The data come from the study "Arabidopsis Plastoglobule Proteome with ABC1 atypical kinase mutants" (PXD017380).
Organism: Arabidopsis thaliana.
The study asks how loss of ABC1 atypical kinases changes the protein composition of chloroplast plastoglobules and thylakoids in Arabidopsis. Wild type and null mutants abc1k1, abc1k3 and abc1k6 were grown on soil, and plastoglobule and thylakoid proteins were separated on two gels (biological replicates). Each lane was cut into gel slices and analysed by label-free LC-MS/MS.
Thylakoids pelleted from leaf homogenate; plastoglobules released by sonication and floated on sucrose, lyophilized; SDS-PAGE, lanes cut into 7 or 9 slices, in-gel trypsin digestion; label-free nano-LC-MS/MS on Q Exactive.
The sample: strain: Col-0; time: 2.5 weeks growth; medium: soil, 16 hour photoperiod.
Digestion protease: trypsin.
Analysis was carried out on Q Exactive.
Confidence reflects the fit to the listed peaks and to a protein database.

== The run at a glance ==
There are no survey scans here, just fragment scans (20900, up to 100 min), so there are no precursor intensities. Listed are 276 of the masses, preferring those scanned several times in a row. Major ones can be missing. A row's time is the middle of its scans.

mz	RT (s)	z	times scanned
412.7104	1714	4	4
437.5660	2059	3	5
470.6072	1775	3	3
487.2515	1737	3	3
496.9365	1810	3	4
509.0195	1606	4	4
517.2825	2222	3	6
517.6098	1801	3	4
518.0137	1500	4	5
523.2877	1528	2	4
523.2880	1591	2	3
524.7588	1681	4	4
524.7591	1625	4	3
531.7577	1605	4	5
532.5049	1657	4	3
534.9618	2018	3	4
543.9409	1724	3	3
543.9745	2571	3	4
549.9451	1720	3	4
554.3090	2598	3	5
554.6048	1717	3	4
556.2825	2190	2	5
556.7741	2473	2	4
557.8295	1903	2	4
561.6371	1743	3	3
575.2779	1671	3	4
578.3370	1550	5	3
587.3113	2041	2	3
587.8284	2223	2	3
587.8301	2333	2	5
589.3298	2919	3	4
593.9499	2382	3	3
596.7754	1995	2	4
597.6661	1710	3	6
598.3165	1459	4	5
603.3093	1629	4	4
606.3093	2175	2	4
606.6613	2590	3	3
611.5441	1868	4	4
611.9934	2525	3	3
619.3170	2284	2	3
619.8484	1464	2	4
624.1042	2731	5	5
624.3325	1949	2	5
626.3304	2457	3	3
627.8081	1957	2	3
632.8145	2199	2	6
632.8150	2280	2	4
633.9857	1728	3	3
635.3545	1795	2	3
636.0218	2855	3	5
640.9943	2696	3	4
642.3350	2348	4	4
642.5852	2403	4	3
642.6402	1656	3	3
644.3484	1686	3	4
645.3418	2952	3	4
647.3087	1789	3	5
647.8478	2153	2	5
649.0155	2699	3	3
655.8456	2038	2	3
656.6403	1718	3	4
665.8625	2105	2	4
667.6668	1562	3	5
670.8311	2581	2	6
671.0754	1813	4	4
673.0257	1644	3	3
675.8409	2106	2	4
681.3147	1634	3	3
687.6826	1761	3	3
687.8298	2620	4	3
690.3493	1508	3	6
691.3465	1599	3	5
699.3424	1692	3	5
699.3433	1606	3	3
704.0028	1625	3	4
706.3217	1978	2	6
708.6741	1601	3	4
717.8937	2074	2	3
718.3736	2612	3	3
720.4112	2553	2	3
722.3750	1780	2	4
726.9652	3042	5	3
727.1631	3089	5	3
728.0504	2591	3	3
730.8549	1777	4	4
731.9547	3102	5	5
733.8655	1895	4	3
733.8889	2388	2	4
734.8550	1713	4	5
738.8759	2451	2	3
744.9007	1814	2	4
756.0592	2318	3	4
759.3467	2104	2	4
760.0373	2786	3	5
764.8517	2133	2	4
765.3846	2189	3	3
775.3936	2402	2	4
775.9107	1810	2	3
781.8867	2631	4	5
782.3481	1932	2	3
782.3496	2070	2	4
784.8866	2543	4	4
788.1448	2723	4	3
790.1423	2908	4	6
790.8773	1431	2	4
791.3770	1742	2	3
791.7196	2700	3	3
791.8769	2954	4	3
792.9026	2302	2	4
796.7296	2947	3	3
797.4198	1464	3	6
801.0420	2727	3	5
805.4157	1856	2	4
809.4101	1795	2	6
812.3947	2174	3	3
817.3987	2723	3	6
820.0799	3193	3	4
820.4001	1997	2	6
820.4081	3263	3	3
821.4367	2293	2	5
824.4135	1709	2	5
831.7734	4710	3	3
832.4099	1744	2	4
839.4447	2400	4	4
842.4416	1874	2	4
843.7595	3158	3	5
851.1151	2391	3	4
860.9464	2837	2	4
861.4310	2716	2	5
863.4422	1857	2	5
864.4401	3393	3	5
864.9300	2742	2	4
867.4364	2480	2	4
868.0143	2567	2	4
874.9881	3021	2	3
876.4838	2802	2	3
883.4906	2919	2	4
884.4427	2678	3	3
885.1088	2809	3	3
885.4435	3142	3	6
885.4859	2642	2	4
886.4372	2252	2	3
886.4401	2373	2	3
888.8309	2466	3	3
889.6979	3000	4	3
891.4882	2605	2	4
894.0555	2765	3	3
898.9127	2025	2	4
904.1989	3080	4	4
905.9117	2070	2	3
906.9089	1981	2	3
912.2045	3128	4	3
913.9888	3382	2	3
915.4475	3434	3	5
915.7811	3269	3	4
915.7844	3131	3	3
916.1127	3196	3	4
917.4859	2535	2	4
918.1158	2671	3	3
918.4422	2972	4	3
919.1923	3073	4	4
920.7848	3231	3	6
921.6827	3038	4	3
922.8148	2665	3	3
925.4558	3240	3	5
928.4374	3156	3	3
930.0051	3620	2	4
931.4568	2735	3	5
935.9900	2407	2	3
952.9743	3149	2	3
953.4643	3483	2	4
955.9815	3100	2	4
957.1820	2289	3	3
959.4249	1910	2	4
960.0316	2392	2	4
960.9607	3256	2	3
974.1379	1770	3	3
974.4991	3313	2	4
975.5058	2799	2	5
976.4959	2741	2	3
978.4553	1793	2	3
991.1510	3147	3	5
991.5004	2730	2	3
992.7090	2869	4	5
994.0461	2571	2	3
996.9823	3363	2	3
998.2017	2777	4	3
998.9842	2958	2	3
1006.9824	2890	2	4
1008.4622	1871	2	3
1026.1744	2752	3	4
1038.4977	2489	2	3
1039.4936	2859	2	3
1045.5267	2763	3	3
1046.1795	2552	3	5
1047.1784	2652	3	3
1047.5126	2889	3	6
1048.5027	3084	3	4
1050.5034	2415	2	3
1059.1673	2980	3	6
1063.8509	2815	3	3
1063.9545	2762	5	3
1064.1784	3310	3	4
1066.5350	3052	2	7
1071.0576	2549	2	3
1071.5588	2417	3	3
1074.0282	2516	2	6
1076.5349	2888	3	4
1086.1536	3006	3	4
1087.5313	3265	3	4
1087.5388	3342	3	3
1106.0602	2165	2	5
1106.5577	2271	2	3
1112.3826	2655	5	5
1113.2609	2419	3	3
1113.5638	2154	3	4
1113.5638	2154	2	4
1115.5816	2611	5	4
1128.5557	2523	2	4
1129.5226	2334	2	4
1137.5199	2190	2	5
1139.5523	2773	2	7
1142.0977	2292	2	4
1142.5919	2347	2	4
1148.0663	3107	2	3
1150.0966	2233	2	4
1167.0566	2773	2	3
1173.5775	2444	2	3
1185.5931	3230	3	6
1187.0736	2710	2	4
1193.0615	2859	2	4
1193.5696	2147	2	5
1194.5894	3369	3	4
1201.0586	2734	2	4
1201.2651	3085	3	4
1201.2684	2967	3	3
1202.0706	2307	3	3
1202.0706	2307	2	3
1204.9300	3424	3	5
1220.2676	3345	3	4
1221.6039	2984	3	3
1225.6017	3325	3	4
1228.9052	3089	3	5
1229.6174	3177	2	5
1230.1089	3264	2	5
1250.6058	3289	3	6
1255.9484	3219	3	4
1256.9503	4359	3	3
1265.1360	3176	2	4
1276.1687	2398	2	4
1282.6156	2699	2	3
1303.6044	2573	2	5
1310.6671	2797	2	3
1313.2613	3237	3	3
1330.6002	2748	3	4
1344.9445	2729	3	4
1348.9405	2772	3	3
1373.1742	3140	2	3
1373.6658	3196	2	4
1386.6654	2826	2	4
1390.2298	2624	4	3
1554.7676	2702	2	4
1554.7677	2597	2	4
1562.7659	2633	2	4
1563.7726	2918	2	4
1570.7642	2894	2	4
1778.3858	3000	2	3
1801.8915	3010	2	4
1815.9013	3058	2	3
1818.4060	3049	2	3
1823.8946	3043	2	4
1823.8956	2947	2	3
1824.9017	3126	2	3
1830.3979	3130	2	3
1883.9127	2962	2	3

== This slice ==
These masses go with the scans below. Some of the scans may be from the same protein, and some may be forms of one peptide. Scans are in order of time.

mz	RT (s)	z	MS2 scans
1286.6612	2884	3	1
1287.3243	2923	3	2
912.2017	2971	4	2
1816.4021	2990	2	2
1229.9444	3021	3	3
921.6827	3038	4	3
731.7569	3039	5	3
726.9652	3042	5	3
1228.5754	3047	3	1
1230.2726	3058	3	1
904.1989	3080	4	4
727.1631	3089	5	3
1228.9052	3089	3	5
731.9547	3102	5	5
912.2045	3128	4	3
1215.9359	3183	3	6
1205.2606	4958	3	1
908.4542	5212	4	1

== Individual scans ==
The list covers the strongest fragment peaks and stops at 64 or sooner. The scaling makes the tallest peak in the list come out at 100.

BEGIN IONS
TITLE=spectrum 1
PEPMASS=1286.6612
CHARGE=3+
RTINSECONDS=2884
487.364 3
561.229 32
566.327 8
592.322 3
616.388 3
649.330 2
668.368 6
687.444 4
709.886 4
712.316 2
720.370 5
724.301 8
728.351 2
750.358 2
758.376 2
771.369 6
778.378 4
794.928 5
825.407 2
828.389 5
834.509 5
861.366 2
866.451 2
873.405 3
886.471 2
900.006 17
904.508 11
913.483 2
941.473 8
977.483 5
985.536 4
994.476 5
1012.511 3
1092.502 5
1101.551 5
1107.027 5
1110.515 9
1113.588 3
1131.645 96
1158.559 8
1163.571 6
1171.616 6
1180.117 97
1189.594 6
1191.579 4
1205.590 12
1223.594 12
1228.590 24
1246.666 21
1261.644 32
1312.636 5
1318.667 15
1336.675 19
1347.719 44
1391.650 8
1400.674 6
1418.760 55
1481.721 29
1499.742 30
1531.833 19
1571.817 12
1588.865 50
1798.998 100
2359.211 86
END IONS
Fragment ions:
487.364 y4
687.444 y6 +AE
834.509 y7 +F
1131.645 y10 +PEA
566.327 y10++
1246.666 y11 +D
1347.719 y12 +T
1418.760 y13 +A
709.886 y13++
1531.833 y14 +L
1588.865 y15 +G
794.928 y15++
1798.998 y17 +PL
900.006 y17++
2359.211 y23
1180.117 y23++
1261.644 y24++ +Y
866.451 b10
1110.515 b12 +ED
1223.594 b13 +L
1336.675 b14 +L
1499.742 b15 +Y
1571.817 y15-NH3
1171.616 y23-NH3++
649.330 b8-NH3
778.378 b9-NH3
977.483 b11-H2O
1092.502 b12-H2O
1205.590 b13-H2O
1318.667 b14-H2O
1481.721 b15-H2O
561.229 internal-PGGSFD
Proposed peptide: VAGNGPLGEAEDLLYPGGSFDPLGLATDPEAFAELKVK
Confidence in the match: 90%
Protein: Chlorophyll a-b binding protein 2, chloroplastic (LHCB1.1, P0CJ48) (or a close relative)

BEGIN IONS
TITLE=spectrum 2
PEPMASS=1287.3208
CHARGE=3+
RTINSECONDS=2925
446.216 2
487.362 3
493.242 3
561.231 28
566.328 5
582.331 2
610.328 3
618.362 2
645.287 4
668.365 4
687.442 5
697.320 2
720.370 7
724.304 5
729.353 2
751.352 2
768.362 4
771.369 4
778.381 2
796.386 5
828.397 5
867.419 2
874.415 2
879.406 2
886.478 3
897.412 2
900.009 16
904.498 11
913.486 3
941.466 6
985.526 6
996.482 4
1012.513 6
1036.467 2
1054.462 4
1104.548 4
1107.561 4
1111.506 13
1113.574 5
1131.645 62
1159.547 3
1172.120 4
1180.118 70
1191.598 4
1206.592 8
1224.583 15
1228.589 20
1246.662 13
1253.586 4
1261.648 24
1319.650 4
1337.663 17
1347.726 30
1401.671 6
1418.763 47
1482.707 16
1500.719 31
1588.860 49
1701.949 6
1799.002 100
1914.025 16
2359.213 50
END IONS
Fragment ions:
487.362 y4
687.442 y6 +AE
1131.645 y10
566.328 y10++
1246.662 y11 +D
1347.726 y12 +T
1418.763 y13 +A
1588.860 y15 +GL
1701.949 y16 +L
1799.002 y17 +P
900.009 y17++
1914.025 y18 +D
2359.213 y23
1180.118 y23++
1261.648 y24++ +Y
610.328 b7
796.386 b9 +GE
867.419 b10 +A
996.482 b11 +E
1111.506 b12 +D
1224.583 b13 +L
1337.663 b14 +L
1500.719 b15 +Y
778.381 b9-H2O
1319.650 b14-H2O
1482.707 b15-H2O
582.331 a7
561.231 internal-PGGSFD
645.287 internal-PEAFAE
Proposed peptide: VAGDGPLGEAEDLLYPGGSFDPLGLATDPEAFAELKVK with an M+1 precursor
Confidence in the match: 90%
Protein: Chlorophyll a-b binding protein 2, chloroplastic (LHCB1.1, P0CJ48) (or a close relative)

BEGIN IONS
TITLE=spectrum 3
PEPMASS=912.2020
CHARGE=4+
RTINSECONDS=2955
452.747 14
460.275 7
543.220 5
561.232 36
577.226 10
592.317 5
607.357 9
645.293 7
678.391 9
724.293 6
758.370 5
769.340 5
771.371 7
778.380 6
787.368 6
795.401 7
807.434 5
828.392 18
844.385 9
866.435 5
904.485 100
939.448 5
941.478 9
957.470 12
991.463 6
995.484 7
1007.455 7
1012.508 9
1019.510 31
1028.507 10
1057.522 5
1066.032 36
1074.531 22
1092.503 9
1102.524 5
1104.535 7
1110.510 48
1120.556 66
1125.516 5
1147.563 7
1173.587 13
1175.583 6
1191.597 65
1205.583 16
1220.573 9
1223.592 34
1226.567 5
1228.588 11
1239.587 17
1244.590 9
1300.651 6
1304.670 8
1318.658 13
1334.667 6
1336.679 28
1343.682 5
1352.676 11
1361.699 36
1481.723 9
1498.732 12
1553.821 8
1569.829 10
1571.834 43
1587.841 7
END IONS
Fragment ions: none made
Proposed peptide: no peptide assigned

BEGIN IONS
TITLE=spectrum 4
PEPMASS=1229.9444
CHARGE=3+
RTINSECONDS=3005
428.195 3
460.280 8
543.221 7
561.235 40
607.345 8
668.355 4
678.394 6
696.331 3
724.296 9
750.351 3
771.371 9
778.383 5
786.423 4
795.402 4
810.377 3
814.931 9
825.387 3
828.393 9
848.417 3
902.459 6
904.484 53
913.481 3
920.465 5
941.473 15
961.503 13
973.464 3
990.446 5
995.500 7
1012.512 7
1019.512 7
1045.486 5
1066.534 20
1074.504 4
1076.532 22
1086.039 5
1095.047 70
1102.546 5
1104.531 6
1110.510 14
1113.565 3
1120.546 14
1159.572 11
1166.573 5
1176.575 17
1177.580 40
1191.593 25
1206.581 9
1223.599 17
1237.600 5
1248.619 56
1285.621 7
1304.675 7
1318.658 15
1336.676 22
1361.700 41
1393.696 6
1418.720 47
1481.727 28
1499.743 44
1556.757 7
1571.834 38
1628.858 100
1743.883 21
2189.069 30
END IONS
Fragment ions:
460.280 y4
607.345 y5 +F
678.394 y6 +A
904.484 y8 +PE
1076.532 y9 +D[+57.0215]
1177.580 y10 +T
1248.619 y11 +A
1361.700 y12 +L
1418.720 y13 +G
1628.858 y15 +PL
814.931 y15++
1743.883 y16 +D
2189.069 y21
1095.047 y21++
1176.575 y22++ +Y
795.402 b9
1110.510 b12 +AED
1223.599 b13 +L
1336.676 b14 +L
1499.743 b15 +Y
1159.572 y10-H2O
1086.039 y21-H2O++
778.383 b9-NH3
1206.581 b13-NH3
1318.658 b14-H2O
1481.727 b15-H2O
561.235 internal-PGGSFD
Proposed peptide: VAGNGPLGEAEDLLYPGGSFDPLGLATD[+57.0215]PEAFAELK
Confidence in the match: 25%
Not ruled out: VAGNGPLGEAEDLLYPGGSFDPLGLATDPE[+57.0215]AFAELK (15%)
These differ only in where the modification sits.
Protein: Chlorophyll a-b binding protein 2, chloroplastic (LHCB1.1, P0CJ48) (or a close relative), if the peptide is right

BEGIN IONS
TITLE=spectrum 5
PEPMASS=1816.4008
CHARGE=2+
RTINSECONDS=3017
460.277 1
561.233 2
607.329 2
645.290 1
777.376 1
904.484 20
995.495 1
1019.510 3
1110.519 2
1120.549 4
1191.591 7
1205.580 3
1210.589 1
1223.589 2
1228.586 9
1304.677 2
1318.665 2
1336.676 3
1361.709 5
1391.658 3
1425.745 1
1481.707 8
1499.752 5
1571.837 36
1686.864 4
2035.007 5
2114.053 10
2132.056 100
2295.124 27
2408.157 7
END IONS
Fragment ions:
460.277 y4
904.484 y8
1019.510 y9 +D
1120.549 y10 +T
1191.591 y11 +A
1304.677 y12 +L
1361.709 y13 +G
1571.837 y15 +PL
1686.864 y16 +D
2035.007 y20
2132.056 y21 +P
2295.124 y22 +Y
1318.665 y25++ +DLL
995.495 b11
1110.519 b12 +D
1223.589 b13 +L
1336.676 b14 +L
1499.752 b15 +Y
2114.053 y21-H2O
1205.580 b13-H2O
561.233 internal-PGGSFD
645.290 internal-PEAFAE
Proposed peptide: VAGNGPLGEAEDLLYPGGSFDPLGLATDPEAFAELK with an M+1 precursor
Confidence in the match: 90%
Protein: Chlorophyll a-b binding protein 2, chloroplastic (LHCB1.1, P0CJ48) (or a close relative)

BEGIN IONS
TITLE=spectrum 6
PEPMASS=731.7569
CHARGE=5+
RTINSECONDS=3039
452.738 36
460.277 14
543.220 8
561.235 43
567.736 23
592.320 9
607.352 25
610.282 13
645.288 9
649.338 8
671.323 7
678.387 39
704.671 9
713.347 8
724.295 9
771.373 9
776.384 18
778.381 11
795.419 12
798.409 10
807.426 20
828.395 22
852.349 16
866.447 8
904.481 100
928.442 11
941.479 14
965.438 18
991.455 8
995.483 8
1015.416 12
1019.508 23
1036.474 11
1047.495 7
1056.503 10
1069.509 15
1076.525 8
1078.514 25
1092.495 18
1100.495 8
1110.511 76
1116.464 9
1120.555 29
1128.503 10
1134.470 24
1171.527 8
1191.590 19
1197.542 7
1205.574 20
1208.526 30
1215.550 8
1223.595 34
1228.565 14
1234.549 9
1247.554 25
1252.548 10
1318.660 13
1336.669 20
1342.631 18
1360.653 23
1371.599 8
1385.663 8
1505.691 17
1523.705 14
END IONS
Fragment ions: none made
Proposed peptide: unassigned

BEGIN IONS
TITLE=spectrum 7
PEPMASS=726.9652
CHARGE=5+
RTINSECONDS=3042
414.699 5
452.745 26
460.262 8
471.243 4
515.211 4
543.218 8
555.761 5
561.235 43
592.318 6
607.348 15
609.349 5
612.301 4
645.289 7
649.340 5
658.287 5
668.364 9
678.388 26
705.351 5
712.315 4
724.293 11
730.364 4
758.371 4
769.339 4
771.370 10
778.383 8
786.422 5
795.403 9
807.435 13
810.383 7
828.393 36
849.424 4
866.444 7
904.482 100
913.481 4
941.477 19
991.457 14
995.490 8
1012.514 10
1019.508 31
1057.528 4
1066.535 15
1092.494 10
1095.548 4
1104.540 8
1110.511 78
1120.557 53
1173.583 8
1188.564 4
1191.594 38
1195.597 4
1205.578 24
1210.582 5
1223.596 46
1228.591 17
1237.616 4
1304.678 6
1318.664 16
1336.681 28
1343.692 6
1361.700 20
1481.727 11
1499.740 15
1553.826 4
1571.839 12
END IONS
Relative to scan 1, the neutral mass is about 227.17 Da lighter. The peaks in common include that scan's b10, b12, b13, b14 and b15. Moved by the same mass, divided by the ion's charge: that scan's y7 to 607.348 (y5 here), y10 to 904.482 (y8 here), y10++ to 452.745 (y8++ here), y11 to 1019.508 (y9 here), y12 to 1120.557 (y10 here).
Fragment ions:
607.348 y5
678.388 y6 +A
807.435 y7 +E
904.482 y8 +P
452.745 y8++
1019.508 y9 +D
1120.557 y10 +T
1191.594 y11 +A
1304.678 y12 +L
1361.700 y13 +G
1571.839 y15 +PL
786.422 y15++
1066.535 y21++
1318.664 y25++
795.403 b9
866.444 b10 +A
995.490 b11 +E
1110.511 b12 +D
1223.596 b13 +L
1336.681 b14 +L
1499.740 b15 +Y
1173.583 y11-H2O
1343.692 y13-H2O
1553.826 y15-H2O
1057.528 y21-H2O++
1195.597 y23-H2O++
778.383 b9-NH3
1092.494 b12-H2O
1205.578 b13-H2O
1481.727 b15-H2O
561.235 internal-PGGSFD
645.289 internal-PEAFAE
Proposed peptide: VAGNGPLGEAEDLLYPGGSFDPLGLATDPEAFAELK
Confidence in the match: 90%
Protein: Chlorophyll a-b binding protein 2, chloroplastic (LHCB1.1, P0CJ48) (or a close relative)

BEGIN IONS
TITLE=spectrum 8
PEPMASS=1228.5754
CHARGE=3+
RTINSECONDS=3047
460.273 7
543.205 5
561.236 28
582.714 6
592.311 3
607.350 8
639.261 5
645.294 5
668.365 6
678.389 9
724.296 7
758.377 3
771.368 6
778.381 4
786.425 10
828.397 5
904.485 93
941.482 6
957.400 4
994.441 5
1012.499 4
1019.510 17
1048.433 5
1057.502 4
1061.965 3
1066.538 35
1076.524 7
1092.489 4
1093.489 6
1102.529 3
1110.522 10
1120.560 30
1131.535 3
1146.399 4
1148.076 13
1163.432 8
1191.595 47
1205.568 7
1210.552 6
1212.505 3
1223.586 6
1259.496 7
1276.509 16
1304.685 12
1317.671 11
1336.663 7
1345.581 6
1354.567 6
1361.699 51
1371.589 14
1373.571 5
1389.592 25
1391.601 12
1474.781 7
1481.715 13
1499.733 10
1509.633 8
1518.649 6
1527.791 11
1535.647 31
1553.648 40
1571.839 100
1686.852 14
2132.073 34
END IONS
Fragment ions:
460.273 y4
607.350 y5 +F
678.389 y6 +A
904.485 y8 +PE
1019.510 y9 +D
1120.560 y10 +T
1191.595 y11 +A
1304.685 y12 +L
1361.699 y13 +G
1474.781 y14 +L
1571.839 y15 +P
786.425 y15++
1686.852 y16 +D
2132.073 y21
1066.538 y21++
1148.076 y22++ +Y
1163.432 b12
1276.509 b13 +L
1389.592 b14 +L
592.311 b7-NH3
778.381 b9-NH3
1146.399 b12-NH3
1259.496 b13-NH3
1371.589 b14-H2O
1535.647 b15-NH3
561.236 internal-PGGSFD
645.294 internal-PEAFAE
Proposed peptide: VAGNGPLGEAEDLLYPGGSFDPLGLATDPEAFAELK + an iron(III) ion in place of three protons (+52.911 Da) (site open)
Confidence in the match: 40%
Protein: Chlorophyll a-b binding protein 2, chloroplastic (LHCB1.1, P0CJ48) (or a close relative), if the peptide is right

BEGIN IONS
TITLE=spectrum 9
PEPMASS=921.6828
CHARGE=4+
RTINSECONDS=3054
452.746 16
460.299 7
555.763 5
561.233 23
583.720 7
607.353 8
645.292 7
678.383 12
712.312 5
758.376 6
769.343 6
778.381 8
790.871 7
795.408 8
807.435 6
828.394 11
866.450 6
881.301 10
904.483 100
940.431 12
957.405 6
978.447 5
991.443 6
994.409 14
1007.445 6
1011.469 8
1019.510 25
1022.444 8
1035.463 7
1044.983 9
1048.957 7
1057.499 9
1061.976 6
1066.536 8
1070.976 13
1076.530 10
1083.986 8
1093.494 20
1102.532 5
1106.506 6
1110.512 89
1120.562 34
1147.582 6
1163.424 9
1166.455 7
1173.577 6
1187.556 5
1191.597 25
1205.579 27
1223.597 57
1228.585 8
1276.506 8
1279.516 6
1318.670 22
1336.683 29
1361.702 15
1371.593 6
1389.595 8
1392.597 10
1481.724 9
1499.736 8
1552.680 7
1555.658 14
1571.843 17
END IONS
Fragment ions:
607.353 y5
678.383 y6 +A
807.435 y7 +E
904.483 y8 +P
452.746 y8++
1019.510 y9 +D
1120.562 y10 +T
1191.597 y11 +A
1361.702 y13 +GL
1571.843 y15 +PL
1066.536 y21++
1318.670 y25++
795.408 b9
866.450 b10 +A
1163.424 b12 +E[+52.9115]D
1276.506 b13 +L
1389.595 b14 +L
1173.577 y11-H2O
778.381 b9-NH3
1371.593 b14-H2O
1228.585 prec+++
561.233 internal-PGGSFD
645.292 internal-PEAFAE
Proposed peptide: VAGNGPLGEAEDLLYPGGSFDPLGLATDPEAFAELK + an iron(III) ion in place of three protons (+52.911 Da) (site open)
Confidence in the match: 40%
Protein: Chlorophyll a-b binding protein 2, chloroplastic (LHCB1.1, P0CJ48) (or a close relative), if the peptide is right

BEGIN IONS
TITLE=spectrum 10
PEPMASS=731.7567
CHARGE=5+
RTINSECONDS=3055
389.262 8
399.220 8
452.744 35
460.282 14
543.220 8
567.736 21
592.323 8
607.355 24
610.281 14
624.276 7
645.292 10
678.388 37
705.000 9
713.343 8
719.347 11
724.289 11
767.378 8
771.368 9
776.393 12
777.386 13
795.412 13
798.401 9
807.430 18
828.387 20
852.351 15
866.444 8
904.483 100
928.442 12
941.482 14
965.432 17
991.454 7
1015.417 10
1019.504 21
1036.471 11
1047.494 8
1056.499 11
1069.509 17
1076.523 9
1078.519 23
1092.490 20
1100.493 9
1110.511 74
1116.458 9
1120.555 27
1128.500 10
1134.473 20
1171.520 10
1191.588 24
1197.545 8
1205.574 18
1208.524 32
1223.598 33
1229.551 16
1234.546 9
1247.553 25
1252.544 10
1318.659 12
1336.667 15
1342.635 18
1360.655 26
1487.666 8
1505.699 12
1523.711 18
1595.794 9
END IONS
Fragment ions: none made
Proposed peptide: unidentified

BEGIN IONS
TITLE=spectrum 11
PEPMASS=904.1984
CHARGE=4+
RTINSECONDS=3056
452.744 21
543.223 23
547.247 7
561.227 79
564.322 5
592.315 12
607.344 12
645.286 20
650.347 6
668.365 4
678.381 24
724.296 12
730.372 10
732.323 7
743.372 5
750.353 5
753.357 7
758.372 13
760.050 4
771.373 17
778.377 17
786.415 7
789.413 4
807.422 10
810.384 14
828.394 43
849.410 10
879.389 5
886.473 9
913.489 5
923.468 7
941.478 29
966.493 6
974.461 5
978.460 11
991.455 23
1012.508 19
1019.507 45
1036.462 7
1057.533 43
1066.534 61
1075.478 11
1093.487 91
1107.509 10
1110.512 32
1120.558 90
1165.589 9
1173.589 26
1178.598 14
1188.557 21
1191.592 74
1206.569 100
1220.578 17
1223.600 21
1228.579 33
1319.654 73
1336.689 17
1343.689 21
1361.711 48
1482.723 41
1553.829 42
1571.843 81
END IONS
Fragment ions:
607.344 y5
678.381 y6 +A
807.422 y7 +E
452.744 y8++ +P
1019.507 y9 +D
1120.558 y10 +T
1191.592 y11 +A
1361.711 y13 +GL
1571.843 y15 +PL
786.415 y15++
1066.534 y21++
592.315 b7
778.377 b9 +GE
849.410 b10 +A
978.460 b11 +E
1093.487 b12 +D
1206.569 b13 +L
1319.654 b14 +L
1482.723 b15 +Y
789.413 y7-H2O
886.473 y8-H2O
1173.589 y11-H2O
1343.689 y13-H2O
1553.829 y15-H2O
1057.533 y21-H2O++
1075.478 b12-H2O
1188.557 b13-H2O
645.286 internal-PEAFAE
Proposed peptide: VAGD[-18.0106]GPLGEAEDLLYPGGSFDPLGLATDPEAFAELK
Confidence in the match: 30%
Protein: Chlorophyll a-b binding protein 2, chloroplastic (LHCB1.1, P0CJ48) (or a close relative), if the peptide is right

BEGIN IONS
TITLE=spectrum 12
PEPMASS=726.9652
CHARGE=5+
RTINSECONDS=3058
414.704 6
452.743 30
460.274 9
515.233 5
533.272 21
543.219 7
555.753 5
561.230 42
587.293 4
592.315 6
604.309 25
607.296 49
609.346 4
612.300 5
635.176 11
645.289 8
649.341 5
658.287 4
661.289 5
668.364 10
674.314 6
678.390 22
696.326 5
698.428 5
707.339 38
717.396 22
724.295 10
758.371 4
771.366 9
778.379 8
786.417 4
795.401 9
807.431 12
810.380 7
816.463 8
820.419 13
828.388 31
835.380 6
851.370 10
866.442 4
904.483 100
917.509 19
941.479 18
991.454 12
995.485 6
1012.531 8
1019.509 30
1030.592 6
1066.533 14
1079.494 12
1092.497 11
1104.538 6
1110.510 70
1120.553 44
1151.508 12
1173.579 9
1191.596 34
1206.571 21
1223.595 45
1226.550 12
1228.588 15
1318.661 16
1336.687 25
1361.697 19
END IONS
The same precursor as scan 7 and at about the same time. Recurring here: that scan's y8++, y9, y10, y11, y13, y15++, y21++ and y25++.
Fragment ions:
460.274 y4
678.390 y6 +AF
807.431 y7 +E
904.483 y8 +P
452.743 y8++
1019.509 y9 +D
1120.553 y10 +T
1191.596 y11 +A
1361.697 y13 +GL
786.417 y15++ +PL
1066.533 y21++
1318.661 y25++
609.346 b7
795.401 b9 +GE
866.442 b10 +A
995.485 b11 +E
1110.510 b12 +D
1223.595 b13 +L
1336.687 b14 +L
1173.579 y11-H2O
587.293 y11-H2O++
592.315 b7-NH3
649.341 b8-NH3
778.379 b9-NH3
1092.497 b12-H2O
1206.571 b13-NH3
561.230 internal-PGGSFD
645.289 internal-PEAFAE
Proposed peptide: VAGNGPLGEAEDLLYPGGSFDPLGLATDPEAFAELK
Confidence in the match: 90%
Protein: Chlorophyll a-b binding protein 2, chloroplastic (LHCB1.1, P0CJ48) (or a close relative)

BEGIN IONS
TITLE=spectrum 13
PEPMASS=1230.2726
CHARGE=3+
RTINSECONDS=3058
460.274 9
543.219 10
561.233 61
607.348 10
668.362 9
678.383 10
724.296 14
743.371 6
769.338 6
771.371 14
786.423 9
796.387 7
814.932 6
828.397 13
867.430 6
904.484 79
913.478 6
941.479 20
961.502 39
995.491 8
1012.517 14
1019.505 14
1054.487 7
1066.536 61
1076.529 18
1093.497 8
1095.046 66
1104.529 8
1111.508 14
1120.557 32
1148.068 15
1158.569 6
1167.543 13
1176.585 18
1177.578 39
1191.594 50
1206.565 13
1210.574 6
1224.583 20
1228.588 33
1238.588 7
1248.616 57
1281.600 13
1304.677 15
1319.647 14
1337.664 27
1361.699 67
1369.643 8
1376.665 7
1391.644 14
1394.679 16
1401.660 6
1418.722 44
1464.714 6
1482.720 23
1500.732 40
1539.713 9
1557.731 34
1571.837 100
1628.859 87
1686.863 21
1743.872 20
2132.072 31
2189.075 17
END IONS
Fragment ions:
460.274 y4
607.348 y5 +F
678.383 y6 +A
961.502 y8 +PE[+57.0215]
1076.529 y9 +D
1177.578 y10 +T
1248.616 y11 +A
1361.699 y12 +L
1418.722 y13 +G
1628.859 y15 +PL
814.932 y15++
1743.872 y16 +D
2189.075 y21
1095.046 y21++
1176.585 y22++ +Y
796.387 b9
867.430 b10 +A
1224.583 b13 +EDL
1337.664 b14 +L
1500.732 b15 +Y
1206.565 b13-H2O
1319.647 b14-H2O
1482.720 b15-H2O
561.233 internal-PGGSFD
Proposed peptide: VAGDGPLGEAEDLLYPGGSFDPLGLATDPE[+57.0215]AFAELK
Confidence in the match: 20%
Not ruled out: VAGDGPLGEAEDLLYPGGSFDPLGLATD[+57.0215]PEAFAELK (10%); VAGDGPLGEAEDLLYPGGSFD[+57.0215]PLGLATDPEAFAELK (5%)
These differ only in where the modification sits.
Protein: Chlorophyll a-b binding protein 2, chloroplastic (LHCB1.1, P0CJ48) (or a close relative), if the peptide is right

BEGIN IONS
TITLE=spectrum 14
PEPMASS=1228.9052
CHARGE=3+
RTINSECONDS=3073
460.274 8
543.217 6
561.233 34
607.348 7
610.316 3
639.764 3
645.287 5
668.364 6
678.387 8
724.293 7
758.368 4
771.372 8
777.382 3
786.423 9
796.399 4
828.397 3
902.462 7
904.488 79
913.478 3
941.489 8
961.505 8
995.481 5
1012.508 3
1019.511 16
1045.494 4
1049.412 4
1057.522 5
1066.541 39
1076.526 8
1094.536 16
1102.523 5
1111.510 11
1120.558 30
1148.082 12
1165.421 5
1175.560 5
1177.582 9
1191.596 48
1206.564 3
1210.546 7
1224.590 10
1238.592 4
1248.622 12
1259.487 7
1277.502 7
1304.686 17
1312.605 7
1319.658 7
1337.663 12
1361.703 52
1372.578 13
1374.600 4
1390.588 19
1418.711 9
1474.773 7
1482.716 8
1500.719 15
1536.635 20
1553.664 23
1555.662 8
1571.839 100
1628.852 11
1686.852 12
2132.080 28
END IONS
Fragment ions:
460.274 y4
607.348 y5 +F
678.387 y6 +A
904.488 y8 +PE
1019.511 y9 +D
1120.558 y10 +T
1191.596 y11 +A
1304.686 y12 +L
1361.703 y13 +G
1474.773 y14 +L
1571.839 y15 +P
786.423 y15++
1686.852 y16 +D
2132.080 y21
1066.541 y21++
1148.082 y22++ +Y
1418.711 y27++
610.316 b7
1277.502 b13
1390.588 b14 +L
1553.664 b15 +Y
1057.522 y21-H2O++
1259.487 b13-H2O
1372.578 b14-H2O
561.233 internal-PGGSFD
Proposed peptide: VAGDGPLGEAEDLLYPGGSFDPLGLATDPEAFAELK, carrying an iron(III) ion in place of three protons (+52.911 Da) at an undetermined site
Confidence in the match: 40%
Protein: Chlorophyll a-b binding protein 2, chloroplastic (LHCB1.1, P0CJ48) (or a close relative), if the peptide is right

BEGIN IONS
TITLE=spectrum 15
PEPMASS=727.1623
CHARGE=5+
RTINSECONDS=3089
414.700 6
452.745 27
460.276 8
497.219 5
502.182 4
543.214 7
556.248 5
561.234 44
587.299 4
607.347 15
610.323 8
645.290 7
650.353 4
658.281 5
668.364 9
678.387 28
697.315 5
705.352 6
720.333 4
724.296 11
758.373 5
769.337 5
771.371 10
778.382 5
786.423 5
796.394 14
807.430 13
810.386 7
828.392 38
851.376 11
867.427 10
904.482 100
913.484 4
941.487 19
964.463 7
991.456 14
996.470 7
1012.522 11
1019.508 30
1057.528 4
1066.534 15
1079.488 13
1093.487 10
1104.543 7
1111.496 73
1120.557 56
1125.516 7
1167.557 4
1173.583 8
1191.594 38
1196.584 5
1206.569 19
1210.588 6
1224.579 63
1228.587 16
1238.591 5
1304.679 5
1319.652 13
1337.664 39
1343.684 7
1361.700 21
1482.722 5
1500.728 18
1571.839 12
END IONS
Fragment ions:
460.276 y4
607.347 y5 +F
678.387 y6 +A
807.430 y7 +E
904.482 y8 +P
452.745 y8++
1019.508 y9 +D
1120.557 y10 +T
1191.594 y11 +A
1304.679 y12 +L
1361.700 y13 +G
1571.839 y15 +PL
786.423 y15++
1066.534 y21++
610.323 b7
796.394 b9 +GE
867.427 b10 +A
996.470 b11 +E
1111.496 b12 +D
1224.579 b13 +L
1337.664 b14 +L
1500.728 b15 +Y
1173.583 y11-H2O
587.299 y11-H2O++
1343.684 y13-H2O
1057.528 y21-H2O++
778.382 b9-H2O
1093.487 b12-H2O
1206.569 b13-H2O
1319.652 b14-H2O
1482.722 b15-H2O
1196.584 a13
561.234 internal-PGGSFD
645.290 internal-PEAFAE
Proposed peptide: VAGDGPLGEAEDLLYPGGSFDPLGLATDPEAFAELK
Confidence in the match: 99%
Protein: Chlorophyll a-b binding protein 2, chloroplastic (LHCB1.1, P0CJ48) (or a close relative)

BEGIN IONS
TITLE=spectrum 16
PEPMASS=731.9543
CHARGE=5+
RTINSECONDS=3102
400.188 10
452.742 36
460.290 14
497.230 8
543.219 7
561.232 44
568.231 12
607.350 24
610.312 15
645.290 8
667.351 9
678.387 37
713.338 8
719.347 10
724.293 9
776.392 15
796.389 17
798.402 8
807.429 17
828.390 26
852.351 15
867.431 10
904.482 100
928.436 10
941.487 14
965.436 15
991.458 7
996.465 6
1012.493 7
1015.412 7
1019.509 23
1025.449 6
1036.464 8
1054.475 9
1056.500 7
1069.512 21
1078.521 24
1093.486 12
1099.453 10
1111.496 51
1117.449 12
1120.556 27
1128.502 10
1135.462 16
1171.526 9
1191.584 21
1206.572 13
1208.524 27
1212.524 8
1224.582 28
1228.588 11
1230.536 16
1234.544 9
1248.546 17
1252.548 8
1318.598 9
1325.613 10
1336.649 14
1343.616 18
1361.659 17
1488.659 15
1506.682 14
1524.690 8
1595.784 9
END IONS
Fragment ions: none made
Proposed peptide: unassigned

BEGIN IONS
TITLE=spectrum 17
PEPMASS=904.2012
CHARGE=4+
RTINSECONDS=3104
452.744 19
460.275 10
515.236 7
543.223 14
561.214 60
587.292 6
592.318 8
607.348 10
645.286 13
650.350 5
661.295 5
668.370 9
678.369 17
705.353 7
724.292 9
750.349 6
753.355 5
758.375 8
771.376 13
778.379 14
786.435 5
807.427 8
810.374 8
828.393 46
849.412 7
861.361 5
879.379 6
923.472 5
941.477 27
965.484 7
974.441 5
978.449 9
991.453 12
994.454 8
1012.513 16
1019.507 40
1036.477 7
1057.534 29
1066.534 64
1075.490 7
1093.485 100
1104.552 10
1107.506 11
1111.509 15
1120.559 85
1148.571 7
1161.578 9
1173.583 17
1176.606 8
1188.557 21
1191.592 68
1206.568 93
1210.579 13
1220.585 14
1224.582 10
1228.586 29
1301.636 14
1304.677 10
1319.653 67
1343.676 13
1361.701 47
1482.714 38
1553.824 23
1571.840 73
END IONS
Fragment ions: none made
Proposed peptide: not identified

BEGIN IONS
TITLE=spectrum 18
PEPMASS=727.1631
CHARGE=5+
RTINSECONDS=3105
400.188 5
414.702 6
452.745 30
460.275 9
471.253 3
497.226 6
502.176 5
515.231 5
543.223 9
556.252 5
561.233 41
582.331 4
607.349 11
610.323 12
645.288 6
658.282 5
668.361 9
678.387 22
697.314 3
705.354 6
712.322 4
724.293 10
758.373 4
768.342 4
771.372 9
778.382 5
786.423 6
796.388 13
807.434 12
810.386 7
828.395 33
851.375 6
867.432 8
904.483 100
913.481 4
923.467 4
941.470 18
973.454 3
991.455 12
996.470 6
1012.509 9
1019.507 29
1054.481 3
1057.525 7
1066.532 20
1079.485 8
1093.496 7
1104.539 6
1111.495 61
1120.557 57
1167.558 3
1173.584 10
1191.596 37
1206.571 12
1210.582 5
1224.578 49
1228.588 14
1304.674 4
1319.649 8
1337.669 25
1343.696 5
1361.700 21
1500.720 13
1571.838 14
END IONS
Same precursor as scan 15 and at about the same time. Shared peaks include scan 15's y9, y10, y11, y12, y13, y15, y15++ and y21++.
Fragment ions:
460.275 y4
607.349 y5 +F
678.387 y6 +A
807.434 y7 +E
904.483 y8 +P
452.745 y8++
1019.507 y9 +D
1120.557 y10 +T
1191.596 y11 +A
1304.674 y12 +L
1361.700 y13 +G
1571.838 y15 +PL
786.423 y15++
1066.532 y21++
400.188 b5
610.323 b7 +PL
796.388 b9 +GE
867.432 b10 +A
996.470 b11 +E
1111.495 b12 +D
1224.578 b13 +L
1337.669 b14 +L
1500.720 b15 +Y
1173.584 y11-H2O
1343.696 y13-H2O
1057.525 y21-H2O++
778.382 b9-H2O
1093.496 b12-H2O
1206.571 b13-H2O
1319.649 b14-H2O
582.331 a7
561.233 internal-PGGSFD
645.288 internal-PEAFAE
Proposed peptide: VAGDGPLGEAEDLLYPGGSFDPLGLATDPEAFAELK
Confidence in the match: 99%
Protein: Chlorophyll a-b binding protein 2, chloroplastic (LHCB1.1, P0CJ48) (or a close relative)

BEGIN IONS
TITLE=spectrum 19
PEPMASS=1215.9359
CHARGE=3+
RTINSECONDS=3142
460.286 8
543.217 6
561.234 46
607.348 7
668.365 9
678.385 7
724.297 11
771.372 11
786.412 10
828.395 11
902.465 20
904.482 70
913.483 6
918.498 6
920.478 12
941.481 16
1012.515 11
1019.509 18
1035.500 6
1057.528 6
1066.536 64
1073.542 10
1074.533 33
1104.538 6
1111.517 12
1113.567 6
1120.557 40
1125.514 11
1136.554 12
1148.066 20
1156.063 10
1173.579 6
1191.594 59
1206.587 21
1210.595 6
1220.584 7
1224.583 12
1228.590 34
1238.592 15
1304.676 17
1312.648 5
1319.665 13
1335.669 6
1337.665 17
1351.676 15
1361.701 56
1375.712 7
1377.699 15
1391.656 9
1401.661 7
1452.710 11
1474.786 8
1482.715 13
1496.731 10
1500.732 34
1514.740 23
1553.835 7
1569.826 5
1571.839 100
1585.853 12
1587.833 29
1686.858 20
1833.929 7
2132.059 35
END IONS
Fragment ions:
607.348 y5
678.385 y6 +A
904.482 y8 +PE
1019.509 y9 +D
1120.557 y10 +T
1191.594 y11 +A
1304.676 y12 +L
1361.701 y13 +G
1474.786 y14 +L
1571.839 y15 +P
1686.858 y16 +D
1833.929 y17 +F
2132.059 y21
1066.536 y21++
1148.066 y22++ +Y
1125.514 b12
1238.592 b13 +L
1351.676 b14 +L
1514.740 b15 +Y
1173.579 y11-H2O
1553.835 y15-H2O
1057.528 y21-H2O++
1220.584 b13-H2O
1496.731 b15-H2O
1210.595 a13
561.234 internal-PGGSFD
Proposed peptide: VAGDGPLGEAE[+14.0157]DLLYPGGSFDPLGLATDPEAFAELK
Confidence in the match: 10%
Not ruled out: VAGDGPLGE[+14.0157]AEDLLYPGGSFDPLGLATDPEAFAELK (10%); VAGD[+14.0157]GPLGEAEDLLYPGGSFDPLGLATDPEAFAELK (10%); VAGDGPLGEAED[+14.0157]LLYPGGSFDPLGLATDPEAFAELK (10%)
These differ only in where the modification sits.
Protein: Chlorophyll a-b binding protein 2, chloroplastic (LHCB1.1, P0CJ48) (or a close relative), if the peptide is right

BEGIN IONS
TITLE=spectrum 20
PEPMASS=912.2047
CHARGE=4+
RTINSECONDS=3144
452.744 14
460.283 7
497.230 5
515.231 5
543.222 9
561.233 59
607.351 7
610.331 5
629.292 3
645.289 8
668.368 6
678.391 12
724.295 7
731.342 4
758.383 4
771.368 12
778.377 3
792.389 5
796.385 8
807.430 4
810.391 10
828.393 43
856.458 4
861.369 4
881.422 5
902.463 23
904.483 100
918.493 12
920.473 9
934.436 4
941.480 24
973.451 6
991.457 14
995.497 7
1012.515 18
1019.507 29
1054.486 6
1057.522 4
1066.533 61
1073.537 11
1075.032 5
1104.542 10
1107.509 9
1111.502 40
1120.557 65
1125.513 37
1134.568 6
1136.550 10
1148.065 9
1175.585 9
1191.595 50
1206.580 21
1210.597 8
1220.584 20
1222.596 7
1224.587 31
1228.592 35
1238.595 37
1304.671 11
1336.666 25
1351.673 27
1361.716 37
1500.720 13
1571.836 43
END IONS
Fragment ions:
460.283 y4
607.351 y5 +F
678.391 y6 +A
807.430 y7 +E
904.483 y8 +P
452.744 y8++
1019.507 y9 +D
1120.557 y10 +T
1191.595 y11 +A
1304.671 y12 +L
1361.716 y13 +G
1571.836 y15 +PL
1066.533 y21++
1148.065 y22++ +Y
497.230 b6
610.331 b7 +L
796.385 b9 +GE
1125.513 b12 +AE[+14.0157]D
1238.595 b13 +L
1351.673 b14 +L
1057.522 y21-H2O++
778.377 b9-H2O
1107.509 b12-H2O
1220.584 b13-H2O
1210.597 a13
561.233 internal-PGGSFD
645.289 internal-PEAFAE
Proposed peptide: VAGDGPLGEAE[+14.0157]DLLYPGGSFDPLGLATDPEAFAELK
Confidence in the match: 45%
Not ruled out: VAGDGPLGEAED[+14.0157]LLYPGGSFDPLGLATDPEAFAELK (30%); VAGDGPLGE[+14.0157]AEDLLYPGGSFDPLGLATDPEAFAELK (10%)
These differ only in where the modification sits.
Protein: Chlorophyll a-b binding protein 2, chloroplastic (LHCB1.1, P0CJ48) (or a close relative)

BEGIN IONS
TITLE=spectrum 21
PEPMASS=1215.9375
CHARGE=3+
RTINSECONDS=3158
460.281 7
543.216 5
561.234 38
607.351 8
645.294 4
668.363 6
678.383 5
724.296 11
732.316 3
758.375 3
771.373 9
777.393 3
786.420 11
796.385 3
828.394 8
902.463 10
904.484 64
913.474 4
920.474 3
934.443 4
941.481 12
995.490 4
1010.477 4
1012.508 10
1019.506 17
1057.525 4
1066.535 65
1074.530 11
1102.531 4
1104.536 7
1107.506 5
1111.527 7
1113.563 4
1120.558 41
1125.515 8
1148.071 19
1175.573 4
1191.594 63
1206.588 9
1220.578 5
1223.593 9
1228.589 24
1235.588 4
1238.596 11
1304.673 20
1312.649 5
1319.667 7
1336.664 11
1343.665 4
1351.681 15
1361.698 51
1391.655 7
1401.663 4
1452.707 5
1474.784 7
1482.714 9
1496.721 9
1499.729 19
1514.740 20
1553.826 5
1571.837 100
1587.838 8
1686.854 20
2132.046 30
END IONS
Relative to scan 18, the neutral mass is about 14.01 Da heavier. The peaks in common include that scan's y9, y10, y11, y12, y13, y15, y15++ and y21++. Shifted by that mass: scan 18's b11 to 1010.477, b12 to 1125.515, b13 to 1238.596, b14 to 1351.681, b15 to 1514.740.
Fragment ions:
460.281 y4
607.351 y5 +F
678.383 y6 +A
904.484 y8 +PE
1019.506 y9 +D
1120.558 y10 +T
1191.594 y11 +A
1304.673 y12 +L
1361.698 y13 +G
1474.784 y14 +L
1571.837 y15 +P
786.420 y15++
1686.854 y16 +D
2132.046 y21
1066.535 y21++
1148.071 y22++ +Y
796.385 b9
1010.477 b11 +AE[+14.0157]
1125.515 b12 +D
1238.596 b13 +L
1351.681 b14 +L
1514.740 b15 +Y
1102.531 y10-H2O
1553.826 y15-H2O
1057.525 y21-H2O++
1107.506 b12-H2O
1220.578 b13-H2O
1496.721 b15-H2O
561.234 internal-PGGSFD
645.294 internal-PEAFAE
Proposed peptide: VAGDGPLGEAE[+14.0157]DLLYPGGSFDPLGLATDPEAFAELK
Confidence in the match: 70%
Not ruled out: VAGDGPLGEAED[+14.0157]LLYPGGSFDPLGLATDPEAFAELK (10%); VAGDGPLGE[+14.0157]AEDLLYPGGSFDPLGLATDPEAFAELK (5%)
These differ only in where the modification sits.
Protein: Chlorophyll a-b binding protein 2, chloroplastic (LHCB1.1, P0CJ48) (or a close relative)

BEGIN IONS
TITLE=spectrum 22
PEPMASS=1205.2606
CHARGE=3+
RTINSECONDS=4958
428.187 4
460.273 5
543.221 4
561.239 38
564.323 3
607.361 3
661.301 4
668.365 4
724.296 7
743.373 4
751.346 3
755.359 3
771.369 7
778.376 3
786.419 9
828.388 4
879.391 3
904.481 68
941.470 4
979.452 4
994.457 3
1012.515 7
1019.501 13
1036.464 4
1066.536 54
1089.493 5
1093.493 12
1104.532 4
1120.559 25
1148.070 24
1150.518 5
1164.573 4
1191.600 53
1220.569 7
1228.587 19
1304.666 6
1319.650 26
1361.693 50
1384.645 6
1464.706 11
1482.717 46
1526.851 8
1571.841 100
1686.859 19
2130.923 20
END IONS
Fragment ions:
460.273 y4
904.481 y8
1019.501 y9 +D
1120.559 y10 +T
1191.600 y11 +A
1304.666 y12 +L
1361.693 y13 +G
1571.841 y15 +PL
786.419 y15++
1686.859 y16 +D
1066.536 y21++
1148.070 y22++ +Y
778.376 b9
1093.493 b12 +AED
1319.650 b14 +LL
1482.717 b15 +Y
1464.706 b15-H2O
Proposed peptide: VAGD[-18.0106]GPLGEAEDLLYPGGSFDPLGLATDPEAFAELK
Confidence in the match: 20%
Not ruled out: VAGDGPLGEAED[-18.0106]LLYPGGSFDPLGLATDPEAFAELK (10%)
These differ only in where the modification sits.
Protein: Chlorophyll a-b binding protein 2, chloroplastic (LHCB1.1, P0CJ48) (or a close relative), if the peptide is right

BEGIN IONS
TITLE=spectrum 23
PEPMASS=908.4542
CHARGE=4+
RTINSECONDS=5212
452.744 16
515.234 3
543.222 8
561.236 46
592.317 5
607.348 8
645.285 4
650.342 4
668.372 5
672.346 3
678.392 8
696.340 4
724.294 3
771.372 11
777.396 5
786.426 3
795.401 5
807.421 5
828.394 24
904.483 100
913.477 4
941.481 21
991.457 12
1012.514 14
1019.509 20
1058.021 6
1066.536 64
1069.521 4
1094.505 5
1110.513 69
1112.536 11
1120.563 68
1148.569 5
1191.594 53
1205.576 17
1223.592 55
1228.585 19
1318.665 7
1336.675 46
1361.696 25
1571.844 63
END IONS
The same neutral mass as scan 7, in a different charge state, but 36 min later. The peaks in common include scan 7's y9, y10, y11, y13, y15, y15++, y21++ and y25++.
Fragment ions:
607.348 y5
678.392 y6 +A
807.421 y7 +E
904.483 y8 +P
452.744 y8++
1019.509 y9 +D
1120.563 y10 +T
1191.594 y11 +A
1361.696 y13 +GL
1571.844 y15 +PL
786.426 y15++
1066.536 y21++
1318.665 y25++
795.401 b9
1110.513 b12 +AED
1223.592 b13 +L
1336.675 b14 +L
672.346 y13-H2O++
1058.021 y21-NH3++
592.317 b7-NH3
777.396 b9-H2O
1205.576 b13-H2O
561.236 internal-PGGSFD
Proposed peptide: VAGNGPLGEAEDLLYPGGSFDPLGLATDPEAFAELK
Confidence in the match: 90%
Protein: Chlorophyll a-b binding protein 2, chloroplastic (LHCB1.1, P0CJ48) (or a close relative)

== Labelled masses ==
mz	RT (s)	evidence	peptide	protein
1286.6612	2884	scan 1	VAGNGPLGEAEDLLYPGGSFDPLGLATDPEAFAELKVK	LHCB1.1 (or a close relative)
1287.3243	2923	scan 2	VAGDGPLGEAEDLLYPGGSFDPLGLATDPEAFAELKVK with an M+1 precursor	LHCB1.1 (or a close relative)
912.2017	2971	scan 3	unassigned	-
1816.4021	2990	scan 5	VAGNGPLGEAEDLLYPGGSFDPLGLATDPEAFAELK with an M+1 precursor	LHCB1.1 (or a close relative)
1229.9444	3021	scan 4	VAGNGPLGEAEDLLYPGGSFDPLGLATD[+57.0215]PEAFAELK (only a guess)	LHCB1.1 (or a close relative), if the peptide is right
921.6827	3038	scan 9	VAGNGPLGEAEDLLYPGGSFDPLGLATDPEAFAELK + an iron(III) ion in place of three protons (+52.911 Da) (site open) (only a guess)	LHCB1.1 (or a close relative), if the peptide is right
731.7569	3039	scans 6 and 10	unassigned	-
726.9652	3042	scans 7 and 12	VAGNGPLGEAEDLLYPGGSFDPLGLATDPEAFAELK	LHCB1.1 (or a close relative)
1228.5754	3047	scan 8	VAGNGPLGEAEDLLYPGGSFDPLGLATDPEAFAELK + an iron(III) ion in place of three protons (+52.911 Da) (site open) (only a guess)	LHCB1.1 (or a close relative), if the peptide is right
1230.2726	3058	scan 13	VAGDGPLGEAEDLLYPGGSFDPLGLATDPE[+57.0215]AFAELK (only a guess)	LHCB1.1 (or a close relative), if the peptide is right
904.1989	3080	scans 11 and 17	VAGD[-18.0106]GPLGEAEDLLYPGGSFDPLGLATDPEAFAELK (only a guess)	LHCB1.1 (or a close relative), if the peptide is right
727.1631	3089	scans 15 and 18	VAGDGPLGEAEDLLYPGGSFDPLGLATDPEAFAELK	LHCB1.1 (or a close relative)
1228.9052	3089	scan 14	VAGDGPLGEAEDLLYPGGSFDPLGLATDPEAFAELK + an iron(III) ion in place of three protons (+52.911 Da) (site open) (only a guess)	LHCB1.1 (or a close relative), if the peptide is right
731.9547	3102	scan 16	unassigned	-
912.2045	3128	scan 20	VAGDGPLGEAE[+14.0157]DLLYPGGSFDPLGLATDPEAFAELK (site uncertain)	LHCB1.1 (or a close relative)
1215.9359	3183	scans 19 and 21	VAGDGPLGEAE[+14.0157]DLLYPGGSFDPLGLATDPEAFAELK (site uncertain)	LHCB1.1 (or a close relative)
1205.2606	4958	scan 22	VAGD[-18.0106]GPLGEAEDLLYPGGSFDPLGLATDPEAFAELK (only a guess)	LHCB1.1 (or a close relative), if the peptide is right
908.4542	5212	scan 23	VAGNGPLGEAEDLLYPGGSFDPLGLATDPEAFAELK	LHCB1.1 (or a close relative)

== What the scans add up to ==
- Scans 1, 2, 5, 7, 12, 15, 18, 20, 21 and 23: 4 peptides of Chlorophyll a-b binding protein 2, chloroplastic (LHCB1.1, P0CJ48). These scans cover residues 177-214 of its 267 residues. Each could also come from a close relative. Scans 4, 8, 9, 11, 13, 14, 19 and 22 may belong here too.